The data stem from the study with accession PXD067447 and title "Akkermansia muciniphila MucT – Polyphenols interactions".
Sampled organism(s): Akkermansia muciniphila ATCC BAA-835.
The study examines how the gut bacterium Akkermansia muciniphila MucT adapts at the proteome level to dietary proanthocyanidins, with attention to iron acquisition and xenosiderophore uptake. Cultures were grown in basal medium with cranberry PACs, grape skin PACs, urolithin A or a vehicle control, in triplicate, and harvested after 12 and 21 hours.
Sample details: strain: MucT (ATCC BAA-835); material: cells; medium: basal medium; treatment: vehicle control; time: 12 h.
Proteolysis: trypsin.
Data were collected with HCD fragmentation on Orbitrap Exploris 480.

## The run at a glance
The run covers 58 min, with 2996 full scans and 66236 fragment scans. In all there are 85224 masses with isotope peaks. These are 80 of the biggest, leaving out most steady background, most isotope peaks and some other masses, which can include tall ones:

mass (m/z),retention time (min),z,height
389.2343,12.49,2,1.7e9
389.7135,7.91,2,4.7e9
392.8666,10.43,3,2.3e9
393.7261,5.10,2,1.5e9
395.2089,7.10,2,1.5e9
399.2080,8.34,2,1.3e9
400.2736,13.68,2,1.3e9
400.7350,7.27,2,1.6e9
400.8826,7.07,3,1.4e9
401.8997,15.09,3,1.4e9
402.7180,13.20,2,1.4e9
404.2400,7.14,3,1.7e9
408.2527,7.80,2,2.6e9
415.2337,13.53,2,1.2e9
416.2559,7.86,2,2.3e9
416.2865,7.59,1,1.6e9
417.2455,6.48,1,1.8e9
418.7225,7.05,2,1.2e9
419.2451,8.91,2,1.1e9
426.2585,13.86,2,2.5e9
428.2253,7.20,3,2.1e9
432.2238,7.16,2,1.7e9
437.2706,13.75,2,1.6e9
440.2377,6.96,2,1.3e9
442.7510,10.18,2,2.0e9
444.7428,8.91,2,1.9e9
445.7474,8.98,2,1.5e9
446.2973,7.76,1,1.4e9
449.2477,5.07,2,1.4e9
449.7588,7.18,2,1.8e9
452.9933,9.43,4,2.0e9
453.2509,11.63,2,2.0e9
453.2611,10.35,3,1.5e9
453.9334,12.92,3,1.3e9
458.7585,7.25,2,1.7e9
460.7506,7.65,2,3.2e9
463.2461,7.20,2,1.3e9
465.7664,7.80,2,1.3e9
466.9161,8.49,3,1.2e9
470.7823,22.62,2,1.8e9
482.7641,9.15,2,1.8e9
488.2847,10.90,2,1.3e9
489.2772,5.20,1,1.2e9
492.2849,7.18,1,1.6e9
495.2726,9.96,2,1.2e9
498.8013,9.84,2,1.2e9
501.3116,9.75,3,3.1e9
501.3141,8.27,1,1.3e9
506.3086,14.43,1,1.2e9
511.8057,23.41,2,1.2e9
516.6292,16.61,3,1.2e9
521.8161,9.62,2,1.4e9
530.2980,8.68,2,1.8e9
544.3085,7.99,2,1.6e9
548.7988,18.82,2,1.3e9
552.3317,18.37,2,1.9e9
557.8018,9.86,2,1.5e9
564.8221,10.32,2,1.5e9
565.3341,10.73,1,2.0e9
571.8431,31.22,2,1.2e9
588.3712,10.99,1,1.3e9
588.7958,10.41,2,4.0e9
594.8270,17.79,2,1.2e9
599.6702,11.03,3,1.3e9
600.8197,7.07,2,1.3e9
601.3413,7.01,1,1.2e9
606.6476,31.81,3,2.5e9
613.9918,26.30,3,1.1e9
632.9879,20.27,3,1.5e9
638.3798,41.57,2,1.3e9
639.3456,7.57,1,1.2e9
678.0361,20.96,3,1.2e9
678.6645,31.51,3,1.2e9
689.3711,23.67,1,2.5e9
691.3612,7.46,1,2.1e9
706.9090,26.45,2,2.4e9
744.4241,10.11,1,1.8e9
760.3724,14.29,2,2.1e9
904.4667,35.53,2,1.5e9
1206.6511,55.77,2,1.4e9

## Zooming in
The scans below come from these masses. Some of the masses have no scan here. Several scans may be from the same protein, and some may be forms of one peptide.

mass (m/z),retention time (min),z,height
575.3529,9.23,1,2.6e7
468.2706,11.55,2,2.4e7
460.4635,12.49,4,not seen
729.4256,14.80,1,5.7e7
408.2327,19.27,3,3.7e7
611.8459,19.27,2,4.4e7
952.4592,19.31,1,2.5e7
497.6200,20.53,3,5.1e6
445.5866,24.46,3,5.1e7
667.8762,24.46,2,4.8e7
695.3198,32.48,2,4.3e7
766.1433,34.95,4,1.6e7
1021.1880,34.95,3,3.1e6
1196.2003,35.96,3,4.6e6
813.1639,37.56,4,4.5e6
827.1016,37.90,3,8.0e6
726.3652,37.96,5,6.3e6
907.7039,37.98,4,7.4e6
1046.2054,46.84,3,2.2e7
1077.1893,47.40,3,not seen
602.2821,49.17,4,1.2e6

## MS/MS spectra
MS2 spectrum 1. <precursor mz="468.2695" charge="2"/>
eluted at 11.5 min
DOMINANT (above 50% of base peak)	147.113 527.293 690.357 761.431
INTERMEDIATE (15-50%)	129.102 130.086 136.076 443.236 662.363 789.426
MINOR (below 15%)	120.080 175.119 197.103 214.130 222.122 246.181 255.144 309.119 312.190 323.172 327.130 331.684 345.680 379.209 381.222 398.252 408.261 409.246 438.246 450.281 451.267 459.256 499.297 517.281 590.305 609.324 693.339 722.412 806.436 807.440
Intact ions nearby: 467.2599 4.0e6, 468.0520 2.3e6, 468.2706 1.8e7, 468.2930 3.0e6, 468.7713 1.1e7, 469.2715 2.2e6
Identified fragments: 129.102: y1-H2O, 130.086: y1-NH3, 136.076: imm. Y, 147.113: y1, 197.103: b2-NH3, 214.130: b2, 246.181: y2, 255.144: b5-H2O++, 345.680: b6++, 381.222: b4-NH3, 398.252: b4, 409.246: y3, 499.297: a5, 527.293: b5, 609.324: y5, 662.363: a6, 690.357: b6, 722.412: y6, 761.431: a7, 789.426: b7
Proposed sequence: GRIAEYVK
P(correct): 0.99
Other contenders: none
Source protein: Glutamate dehydrogenase (Amuc_2051, B2UP90)

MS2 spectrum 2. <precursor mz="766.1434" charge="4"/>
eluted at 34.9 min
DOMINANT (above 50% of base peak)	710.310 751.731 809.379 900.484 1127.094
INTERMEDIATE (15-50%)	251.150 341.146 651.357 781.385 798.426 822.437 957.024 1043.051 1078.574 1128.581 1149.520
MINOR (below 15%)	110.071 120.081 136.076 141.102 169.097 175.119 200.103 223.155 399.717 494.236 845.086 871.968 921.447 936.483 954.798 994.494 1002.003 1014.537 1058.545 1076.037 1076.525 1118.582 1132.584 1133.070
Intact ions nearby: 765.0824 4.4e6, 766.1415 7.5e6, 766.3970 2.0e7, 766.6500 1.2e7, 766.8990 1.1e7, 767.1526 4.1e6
Identified fragments: 110.071: imm. H, 120.081: imm. F, 136.076: imm. Y, 141.102: internal PA-CO, 169.097: internal PA, 175.119: y1, 223.155: a2, 251.150: b2, 341.146: internal PAGD, 399.717: y6++, 494.236: b5, 651.357: y5, 710.310: b7, 751.731: y21+++, 781.385: a8, 798.426: y6, 809.379: b8, 822.437: y14++, 871.968: y15++, 900.484: y16++, 957.024: y17++, 994.494: b21++, 1014.537: y18++, 1043.051: y19++, 1076.037: b22++, 1078.574: y20++, 1118.582: y21-NH3++, 1127.094: y21++, 1149.520: b12
Proposed sequence: HIGADTDVPAGDIGVGGREIGYLFGQYKR
P(correct): 0.99
Other contenders: none
Source protein: Glutamate dehydrogenase (Amuc_2051, B2UP90)

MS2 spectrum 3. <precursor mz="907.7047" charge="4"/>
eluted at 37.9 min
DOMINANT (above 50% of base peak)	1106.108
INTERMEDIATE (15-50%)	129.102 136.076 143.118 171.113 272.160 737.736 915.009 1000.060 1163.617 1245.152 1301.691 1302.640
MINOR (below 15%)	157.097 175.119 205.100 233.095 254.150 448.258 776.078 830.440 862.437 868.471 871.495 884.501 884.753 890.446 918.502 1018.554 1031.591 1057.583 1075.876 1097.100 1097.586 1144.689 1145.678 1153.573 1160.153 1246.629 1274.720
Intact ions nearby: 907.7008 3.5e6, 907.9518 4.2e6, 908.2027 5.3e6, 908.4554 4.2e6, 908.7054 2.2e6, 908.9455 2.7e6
Identified fragments: 136.076: imm. Y, 143.118: a2, 171.113: b2, 175.119: y1, 205.100: internal TM-CO, 233.095: internal TM, 254.150: b3-H2O, 272.160: b3, 737.736: y19+++, 776.078: y20+++, 830.440: y21+++, 871.495: y14++, 915.009: y15++, 1000.060: y17++, 1057.583: y18++, 1075.876: y28+++, 1097.100: y19-H2O++, 1097.586: y19-NH3++, 1106.108: y19++, 1163.617: y20++, 1245.152: y21++, 1274.720: y10, 1301.691: y22++
Proposed sequence: AVTMSDSNGYIYDPDGISPEKLAWVMELKNKR
P(correct): 0.90
Other contenders: none
Source protein: Glutamate dehydrogenase (Amuc_2051, B2UP90)

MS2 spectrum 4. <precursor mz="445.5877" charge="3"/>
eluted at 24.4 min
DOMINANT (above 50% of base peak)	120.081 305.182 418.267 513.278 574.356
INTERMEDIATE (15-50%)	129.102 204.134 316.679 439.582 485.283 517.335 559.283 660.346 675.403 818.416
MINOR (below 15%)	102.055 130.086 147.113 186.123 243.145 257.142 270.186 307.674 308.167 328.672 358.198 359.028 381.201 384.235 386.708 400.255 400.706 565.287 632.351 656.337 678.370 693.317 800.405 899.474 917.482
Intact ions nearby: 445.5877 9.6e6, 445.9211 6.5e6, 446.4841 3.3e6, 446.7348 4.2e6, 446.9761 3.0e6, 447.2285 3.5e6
Identified fragments: 102.055: imm. E, 120.081: imm. F, 129.102: y1-H2O, 130.086: y1-NH3, 147.113: y1, 186.123: y2-H2O, 204.134: y2, 257.142: b4++, 305.182: y3, 381.201: b6++, 384.235: b3, 400.255: y4-H2O, 400.706: b7-H2O++, 418.267: y4, 439.582: prec-H2O+++, 485.283: a4, 513.278: b4, 517.335: y5, 574.356: y6, 632.351: a5, 660.346: b5, 675.403: y7, 800.405: b7-H2O, 818.416: b7, 899.474: b8-H2O, 917.482: b8
Proposed sequence: IRNEFTGVLTGK
P(correct): 0.99
Other contenders: none
Source protein: Glutamate dehydrogenase (Amuc_2051, B2UP90)

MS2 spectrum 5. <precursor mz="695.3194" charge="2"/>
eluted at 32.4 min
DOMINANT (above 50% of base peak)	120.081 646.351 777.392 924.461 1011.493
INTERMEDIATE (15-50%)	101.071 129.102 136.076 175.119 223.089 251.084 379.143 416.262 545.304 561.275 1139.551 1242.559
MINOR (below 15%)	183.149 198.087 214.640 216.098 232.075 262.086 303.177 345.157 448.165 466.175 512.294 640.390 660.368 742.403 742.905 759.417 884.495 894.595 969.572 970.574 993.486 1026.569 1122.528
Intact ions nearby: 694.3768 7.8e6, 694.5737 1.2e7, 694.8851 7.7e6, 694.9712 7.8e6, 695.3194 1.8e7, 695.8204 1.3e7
Identified fragments: 101.071: imm. Q, 120.081: imm. F, 175.119: y1, 198.087: internal QS-H2O, 216.098: internal QS, 223.089: a2, 232.075: internal CQ, 251.084: b2, 303.177: y2, 379.143: b3, 416.262: y3, 448.165: b4-H2O, 466.175: b4, 545.304: y4, 561.275: y9-H2O++, 646.351: y5, 777.392: y6, 924.461: y7, 993.486: y8-H2O, 1011.493: y8, 1122.528: y9-NH3, 1139.551: y9, 1242.559: y10
Proposed sequence: FCQSFMTELQR
P(correct): 0.99
Other contenders: none
Source protein: Glutamate dehydrogenase (Amuc_2051, B2UP90)

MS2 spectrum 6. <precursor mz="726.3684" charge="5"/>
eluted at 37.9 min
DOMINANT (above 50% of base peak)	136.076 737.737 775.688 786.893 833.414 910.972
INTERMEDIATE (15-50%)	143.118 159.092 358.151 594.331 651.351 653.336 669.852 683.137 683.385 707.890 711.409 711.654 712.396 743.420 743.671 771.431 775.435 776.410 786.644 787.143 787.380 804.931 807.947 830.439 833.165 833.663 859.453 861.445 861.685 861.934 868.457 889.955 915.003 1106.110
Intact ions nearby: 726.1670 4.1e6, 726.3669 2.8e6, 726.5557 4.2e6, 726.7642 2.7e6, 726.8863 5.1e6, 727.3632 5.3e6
Same neutral mass as scan 3, in a different charge state and at about the same time. The peaks in common include that scan's y15++, y19++, y19+++ and y21+++.
Identified fragments: 136.076: imm. Y, 143.118: a2, 159.092: imm. W, 737.737: y19+++, 830.439: y21+++, 915.003: y15++, 1106.110: y19++
Proposed sequence: AVTMSDSNGYIYDPDGISPEKLAWVMELKNKR
P(correct): 0.60
Other contenders: none
Source protein: Glutamate dehydrogenase (Amuc_2051, B2UP90), if the peptide is right

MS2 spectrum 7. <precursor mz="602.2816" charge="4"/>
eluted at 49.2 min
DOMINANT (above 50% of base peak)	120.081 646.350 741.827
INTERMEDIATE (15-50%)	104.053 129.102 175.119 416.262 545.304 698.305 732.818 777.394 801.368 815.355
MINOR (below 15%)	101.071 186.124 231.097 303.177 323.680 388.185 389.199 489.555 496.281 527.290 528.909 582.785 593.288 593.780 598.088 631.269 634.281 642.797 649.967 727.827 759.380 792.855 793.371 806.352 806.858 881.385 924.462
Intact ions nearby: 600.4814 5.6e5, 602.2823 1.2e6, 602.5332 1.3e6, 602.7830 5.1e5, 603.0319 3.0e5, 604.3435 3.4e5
Relative to scan 5, the neutral mass is about 1016.47 Da heavier. The peaks in common include scan 5's y1, y2, y3, y4, y5, y6 and y7.
Identified fragments: 101.071: imm. Q, 104.053: imm. M, 120.081: imm. F, 175.119: y1, 186.124: b2, 231.097: internal TE, 303.177: y2, 323.680: y5++, 388.185: b4, 389.199: y6++, 416.262: y3, 527.290: y4-H2O, 545.304: y4, 631.269: b6, 634.281: b11++, 646.350: y5, 698.305: b12++, 732.818: b13-H2O++, 741.827: b13++, 759.380: y6-H2O, 777.394: y6, 806.352: b14-H2O++, 806.858: b14-H2O++ 13C, 815.355: b14++, 924.462: y7
Proposed sequence: GKSDNEVMRFCQSFMTELQR
P(correct): 0.99
Other contenders: none
Source protein: Glutamate dehydrogenase (Amuc_2051, B2UP90)

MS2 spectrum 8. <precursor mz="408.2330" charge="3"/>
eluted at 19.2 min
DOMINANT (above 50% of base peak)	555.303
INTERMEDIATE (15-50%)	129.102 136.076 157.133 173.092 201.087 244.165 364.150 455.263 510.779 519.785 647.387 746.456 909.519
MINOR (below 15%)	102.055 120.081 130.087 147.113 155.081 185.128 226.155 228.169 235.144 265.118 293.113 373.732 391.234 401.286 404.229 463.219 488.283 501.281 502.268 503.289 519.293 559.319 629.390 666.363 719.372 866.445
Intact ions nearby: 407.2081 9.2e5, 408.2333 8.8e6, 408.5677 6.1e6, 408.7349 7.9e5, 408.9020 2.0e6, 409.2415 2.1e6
Identified fragments: 102.055: imm. E, 120.081: imm. F, 129.102: y1-H2O, 130.087: y1-NH3, 136.076: imm. Y, 147.113: y1, 157.133: a2, 173.092: internal AE-CO, 185.128: b2, 201.087: internal AE, 226.155: y2-H2O, 228.169: internal VK, 244.165: y2, 265.118: internal EY-CO, 293.113: internal EY, 364.150: internal AEY, 373.732: y6++, 391.234: y3, 404.229: internal KQF, 455.263: y7++, 463.219: internal AEYV, 501.281: y4-H2O, 502.268: y4-NH3, 510.779: y8-H2O++, 519.293: y4, 519.785: y8++, 555.303: y9++, 647.387: y5, 746.456: y6, 909.519: y7
Proposed sequence: IAEYVKQFPK
P(correct): 0.99
Other contenders: none
Source protein: Glutamate dehydrogenase (Amuc_2051, B2UP90)

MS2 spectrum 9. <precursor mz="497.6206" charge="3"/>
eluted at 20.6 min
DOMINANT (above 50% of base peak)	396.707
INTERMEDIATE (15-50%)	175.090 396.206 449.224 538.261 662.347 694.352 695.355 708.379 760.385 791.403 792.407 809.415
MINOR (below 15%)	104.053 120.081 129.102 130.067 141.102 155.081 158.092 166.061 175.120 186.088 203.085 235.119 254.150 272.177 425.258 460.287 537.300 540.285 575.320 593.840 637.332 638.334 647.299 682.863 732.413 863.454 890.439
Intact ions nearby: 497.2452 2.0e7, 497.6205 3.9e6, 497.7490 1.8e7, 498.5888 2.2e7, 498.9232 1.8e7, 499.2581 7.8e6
Identified fragments: 120.081: imm. F, 129.102: y1-H2O, 537.300: b9++, 593.840: b10++
Proposed sequence: RIRNEFTGVLTGK
P(correct): 0.60
Other contenders: GGKGLIRAVTEYAR, 0.10
Source protein: Glutamate dehydrogenase (Amuc_2051, B2UP90), if the peptide is right
Probable co-eluting peptide: MAPGVSFER (2+), giving 175.120: y1, 203.085: b2, 538.261: y4, 637.332: y5, 694.352: y6, 791.403: y7

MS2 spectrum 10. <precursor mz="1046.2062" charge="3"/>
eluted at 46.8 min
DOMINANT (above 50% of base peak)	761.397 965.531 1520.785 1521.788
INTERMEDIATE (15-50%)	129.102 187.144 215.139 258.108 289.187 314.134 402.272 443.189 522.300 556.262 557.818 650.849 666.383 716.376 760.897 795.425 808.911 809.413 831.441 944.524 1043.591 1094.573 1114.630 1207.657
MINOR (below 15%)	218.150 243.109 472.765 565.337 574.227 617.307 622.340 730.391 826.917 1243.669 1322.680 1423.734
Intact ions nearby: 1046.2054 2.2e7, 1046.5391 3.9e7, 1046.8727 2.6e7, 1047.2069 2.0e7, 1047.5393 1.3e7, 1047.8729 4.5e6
Identified fragments: 129.102: y1-H2O, 187.144: a2, 215.139: b2, 218.150: y2, 243.109: internal GAN, 258.108: internal AEG, 289.187: y3, 314.134: internal PTD, 402.272: y4, 472.765: b9++, 522.300: b10++, 556.262: internal PTDLE, 557.818: b11++, 565.337: y5, 622.340: b12++, 650.849: b13++, 666.383: y6, 730.391: b7, 760.897: y14++, 761.397: y14++ 13C, 795.425: y7, 808.911: b16++, 809.413: b16++ 13C, 831.441: b8, 944.524: b9, 965.531: y9, 1043.591: b10, 1094.573: y10, 1114.630: b11, 1207.657: y11, 1243.669: b12, 1322.680: y12, 1423.734: y13, 1520.785: y14, 1521.788: y14 13C
Proposed sequence: TLIKNGCTLVAEGANMPTDLEGIETYLAAK
P(correct): 0.99
Other contenders: none
Source protein: Glutamate dehydrogenase (Amuc_2051, B2UP90)

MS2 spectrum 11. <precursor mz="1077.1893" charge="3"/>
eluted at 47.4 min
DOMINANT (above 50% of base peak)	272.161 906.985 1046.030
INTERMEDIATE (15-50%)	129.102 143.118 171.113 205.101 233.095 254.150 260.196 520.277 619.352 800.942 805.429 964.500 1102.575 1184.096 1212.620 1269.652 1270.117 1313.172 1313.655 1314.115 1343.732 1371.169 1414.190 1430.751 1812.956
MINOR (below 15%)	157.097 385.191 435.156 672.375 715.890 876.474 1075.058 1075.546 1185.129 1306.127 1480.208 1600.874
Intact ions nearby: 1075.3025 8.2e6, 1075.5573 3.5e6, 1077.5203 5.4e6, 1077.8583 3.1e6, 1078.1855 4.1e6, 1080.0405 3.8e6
Against scan 3, this peptide measures about 398.24 Da lighter. Shared peaks include scan 3's b2 and b3. Shifted by that mass, divided by the ion's charge: that scan's y10 to 876.474 (y7 here), y14++ to 672.375 (y11++ here), y15++ to 715.890 (y12++ here), y17++ to 800.942 (y14++ here), y19++ to 906.985 (y16++ here).
Identified fragments: 129.102: y1-H2O, 143.118: a2, 171.113: b2, 205.101: internal TM-CO, 233.095: internal TM, 254.150: b3-H2O, 260.196: y2, 272.161: b3, 385.191: b4-H2O, 435.156: internal TMSD, 520.277: y4, 619.352: y5, 672.375: y11++, 715.890: y12++, 800.942: y14++, 805.429: y6, 876.474: y7, 906.985: y16++, 964.500: y17++, 1046.030: y18++, 1102.575: y19++, 1184.096: y20++, 1212.620: y21++, 1269.652: y22++, 1306.127: b24++, 1313.172: y23++, 1343.732: y11, 1414.190: y25++, 1430.751: y12, 1600.874: y14, 1812.956: y16
Proposed sequence: AVTMSDSNGYIYDPDGISPEKLAWVMELK
P(correct): 0.99
Other contenders: none
Source protein: Glutamate dehydrogenase (Amuc_2051, B2UP90)

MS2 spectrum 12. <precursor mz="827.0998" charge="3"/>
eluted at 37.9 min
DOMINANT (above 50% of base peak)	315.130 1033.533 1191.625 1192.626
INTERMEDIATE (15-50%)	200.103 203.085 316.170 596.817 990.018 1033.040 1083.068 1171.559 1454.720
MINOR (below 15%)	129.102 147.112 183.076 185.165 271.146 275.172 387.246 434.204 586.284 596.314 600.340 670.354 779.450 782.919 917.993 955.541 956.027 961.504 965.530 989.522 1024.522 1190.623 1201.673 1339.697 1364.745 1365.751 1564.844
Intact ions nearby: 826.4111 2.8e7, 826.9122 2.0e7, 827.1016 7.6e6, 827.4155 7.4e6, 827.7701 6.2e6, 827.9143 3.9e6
Identified fragments: 129.102: y1-H2O, 147.112: y1, 203.085: b2, 275.172: y3, 316.170: b3, 989.522: y19++, 990.018: y19++ 13C, 1024.522: y20-NH3++, 1033.040: y20++, 1190.623: y23++, 1201.673: y11, 1364.745: y12, 1365.751: y12 13C
Proposed sequence: VCLVSGSGNVAQYTVEKLNELGAK
P(correct): 0.90
Other contenders: none
Source protein: Glutamate dehydrogenase (Amuc_2051, B2UP90)

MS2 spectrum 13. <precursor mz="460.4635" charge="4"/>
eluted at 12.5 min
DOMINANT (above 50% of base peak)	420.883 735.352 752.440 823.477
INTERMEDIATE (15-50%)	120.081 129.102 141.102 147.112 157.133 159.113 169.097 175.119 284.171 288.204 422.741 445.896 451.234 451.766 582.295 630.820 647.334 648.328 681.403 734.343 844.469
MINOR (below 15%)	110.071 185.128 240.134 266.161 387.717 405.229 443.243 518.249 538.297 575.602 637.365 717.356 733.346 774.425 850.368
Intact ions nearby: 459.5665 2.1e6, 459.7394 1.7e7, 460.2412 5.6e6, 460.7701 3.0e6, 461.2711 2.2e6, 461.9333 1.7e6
Identified fragments: 120.081: imm. F, 175.119: y1, 405.229: y3, 420.883: y11+++, 518.249: y9++, 575.602: y15+++, 582.295: y10++, 630.820: y11++, 850.368: y7
Proposed sequence: GGSDFDPKGKSDNEVMR
P(correct): 0.90
Other contenders: none
Source protein: Glutamate dehydrogenase (Amuc_2051, B2UP90)

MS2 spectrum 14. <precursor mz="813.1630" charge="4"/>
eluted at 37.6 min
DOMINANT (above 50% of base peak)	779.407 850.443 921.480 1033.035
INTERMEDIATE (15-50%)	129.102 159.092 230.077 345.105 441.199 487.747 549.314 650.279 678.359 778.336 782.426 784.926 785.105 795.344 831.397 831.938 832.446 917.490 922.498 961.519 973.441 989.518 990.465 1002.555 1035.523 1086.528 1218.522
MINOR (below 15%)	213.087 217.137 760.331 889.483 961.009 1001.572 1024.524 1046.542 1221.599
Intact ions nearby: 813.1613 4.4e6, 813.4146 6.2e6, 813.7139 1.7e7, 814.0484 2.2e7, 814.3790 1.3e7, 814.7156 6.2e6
Relative to scan 12, this peptide measures about 770.35 Da heavier. Shared peaks include scan 12's y19++ and y20++. Shifted by that mass: scan 12's b2 to 973.441 (b9 here), b3 to 1086.528 (b10 here).
Identified fragments: 129.102: y1-H2O, 230.077: b2, 345.105: b3, 782.426: y14++, 917.490: y17++, 961.009: y18++, 961.519: y18++ 13C, 973.441: b9, 989.518: y19++, 1001.572: y9, 1024.524: y20-NH3++, 1033.035: y20++, 1086.528: b10
Proposed sequence: NDDLQGKVCLVSGSGNVAQYTVEKLNELGAK
P(correct): 0.90
Other contenders: none
Source protein: Glutamate dehydrogenase (Amuc_2051, B2UP90)
Probable co-eluting peptide: DGKYGEQPDLDWNAATEFINR (3+), giving 549.314: y4, 650.279: b6, 678.359: y5, 778.336: b7, 779.407: y6, 850.443: y7, 921.480: y8, 1035.523: y9, 1218.522: b11, 1221.599: y10

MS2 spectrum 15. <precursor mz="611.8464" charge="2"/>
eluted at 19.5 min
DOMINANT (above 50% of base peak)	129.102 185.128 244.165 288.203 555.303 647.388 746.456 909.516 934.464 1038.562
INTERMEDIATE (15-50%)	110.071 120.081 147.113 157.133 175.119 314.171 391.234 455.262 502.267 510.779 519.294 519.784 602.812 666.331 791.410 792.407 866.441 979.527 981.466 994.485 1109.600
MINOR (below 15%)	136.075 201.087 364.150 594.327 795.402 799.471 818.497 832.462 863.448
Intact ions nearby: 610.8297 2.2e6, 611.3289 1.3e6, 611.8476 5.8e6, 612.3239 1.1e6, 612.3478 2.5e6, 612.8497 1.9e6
The same neutral mass as scan 8, at another charge and at about the same time. The peaks in common include scan 8's y3, y4, y5, y6, y7, y7++, y8++ and y9++.
Identified fragments: 120.081: imm. F, 129.102: y1-H2O, 136.075: imm. Y, 147.113: y1, 157.133: a2, 185.128: b2, 201.087: internal AE, 244.165: y2, 314.171: b3, 364.150: internal AEY, 391.234: y3, 455.262: y7++, 502.267: y4-NH3, 510.779: y8-H2O++, 519.294: y4, 519.784: y8++, 555.303: y9++, 647.388: y5, 746.456: y6, 832.462: b7, 909.516: y7, 979.527: b8, 1038.562: y8, 1109.600: y9
Proposed sequence: IAEYVKQFPK
P(correct): 0.99
Other contenders: none
Source protein: Glutamate dehydrogenase (Amuc_2051, B2UP90)

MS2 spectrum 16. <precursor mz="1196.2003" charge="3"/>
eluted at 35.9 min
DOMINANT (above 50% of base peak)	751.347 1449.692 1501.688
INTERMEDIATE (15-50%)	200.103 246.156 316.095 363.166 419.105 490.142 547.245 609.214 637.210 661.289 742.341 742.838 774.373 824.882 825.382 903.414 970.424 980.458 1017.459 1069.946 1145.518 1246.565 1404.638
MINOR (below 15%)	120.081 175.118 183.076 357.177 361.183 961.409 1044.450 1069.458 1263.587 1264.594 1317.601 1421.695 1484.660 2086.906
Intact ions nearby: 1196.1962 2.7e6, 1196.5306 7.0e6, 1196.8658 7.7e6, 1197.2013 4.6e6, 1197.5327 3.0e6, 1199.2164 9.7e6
Identified fragments: 120.081: imm. F, 175.118: y1, 183.076: b2-NH3, 200.103: b2, 246.156: y2, 316.095: internal PCD, 357.177: internal NEI, 361.183: y3, 363.166: b3, 419.105: internal PCDC, 490.142: internal PCDCA, 547.245: y5, 637.210: internal PCDCAF, 661.289: y6, 742.341: y14-H2O++, 742.838: y14-NH3++, 751.347: y14++, 774.373: y7, 824.882: y15++, 825.382: b14++, 903.414: y8, 961.409: b17-NH3++, 980.458: b8, 1017.459: y9, 1069.458: y20++, 1145.518: y10, 1246.565: y11, 1263.587: b10, 1264.594: b10 13C, 1317.601: y12, 1404.638: y13, 1421.695: a12, 1449.692: b12, 1484.660: y14-NH3, 1501.688: y14
Proposed sequence: AQYFEGQRPWSVPCDCAFPSATQNEINGEDAR
P(correct): 0.99
Other contenders: none
Source protein: Glutamate dehydrogenase (Amuc_2051, B2UP90)

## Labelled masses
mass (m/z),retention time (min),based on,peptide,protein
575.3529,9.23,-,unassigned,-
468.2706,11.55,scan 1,GRIAEYVK,Glutamate dehydrogenase (B2UP90)
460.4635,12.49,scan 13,GGSDFDPKGKSDNEVMR,Glutamate dehydrogenase (B2UP90)
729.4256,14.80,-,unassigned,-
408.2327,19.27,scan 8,IAEYVKQFPK,Glutamate dehydrogenase (B2UP90)
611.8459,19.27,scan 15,IAEYVKQFPK,Glutamate dehydrogenase (B2UP90)
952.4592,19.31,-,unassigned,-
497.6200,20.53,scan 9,RIRNEFTGVLTGK (uncertain),"Glutamate dehydrogenase (B2UP90), if the peptide is right"
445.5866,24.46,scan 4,IRNEFTGVLTGK,Glutamate dehydrogenase (B2UP90)
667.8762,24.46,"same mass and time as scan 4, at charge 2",IRNEFTGVLTGK,Glutamate dehydrogenase (B2UP90)
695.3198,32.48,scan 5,FCQSFMTELQR,Glutamate dehydrogenase (B2UP90)
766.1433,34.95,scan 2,HIGADTDVPAGDIGVGGREIGYLFGQYKR,Glutamate dehydrogenase (B2UP90)
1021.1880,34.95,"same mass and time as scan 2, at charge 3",HIGADTDVPAGDIGVGGREIGYLFGQYKR,Glutamate dehydrogenase (B2UP90)
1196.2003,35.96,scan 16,AQYFEGQRPWSVPCDCAFPSATQNEINGEDAR,Glutamate dehydrogenase (B2UP90)
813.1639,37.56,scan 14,NDDLQGKVCLVSGSGNVAQYTVEKLNELGAK,Glutamate dehydrogenase (B2UP90)
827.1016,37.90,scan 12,VCLVSGSGNVAQYTVEKLNELGAK,Glutamate dehydrogenase (B2UP90)
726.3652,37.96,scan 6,AVTMSDSNGYIYDPDGISPEKLAWVMELKNKR (uncertain),"Glutamate dehydrogenase (B2UP90), if the peptide is right"
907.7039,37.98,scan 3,AVTMSDSNGYIYDPDGISPEKLAWVMELKNKR,Glutamate dehydrogenase (B2UP90)
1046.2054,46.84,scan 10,TLIKNGCTLVAEGANMPTDLEGIETYLAAK,Glutamate dehydrogenase (B2UP90)
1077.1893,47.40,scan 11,AVTMSDSNGYIYDPDGISPEKLAWVMELK,Glutamate dehydrogenase (B2UP90)
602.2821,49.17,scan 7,GKSDNEVMRFCQSFMTELQR,Glutamate dehydrogenase (B2UP90)

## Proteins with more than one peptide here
- Scans 1, 2, 3, 4, 5, 7, 8, 10, 11, 12, 13, 14, 15 and 16: 13 peptides of Glutamate dehydrogenase (Amuc_2051, B2UP90). These scans cover residues 128-196, 226-288 and 290-363 of its 451 residues. Scans 6 and 9 may belong here too.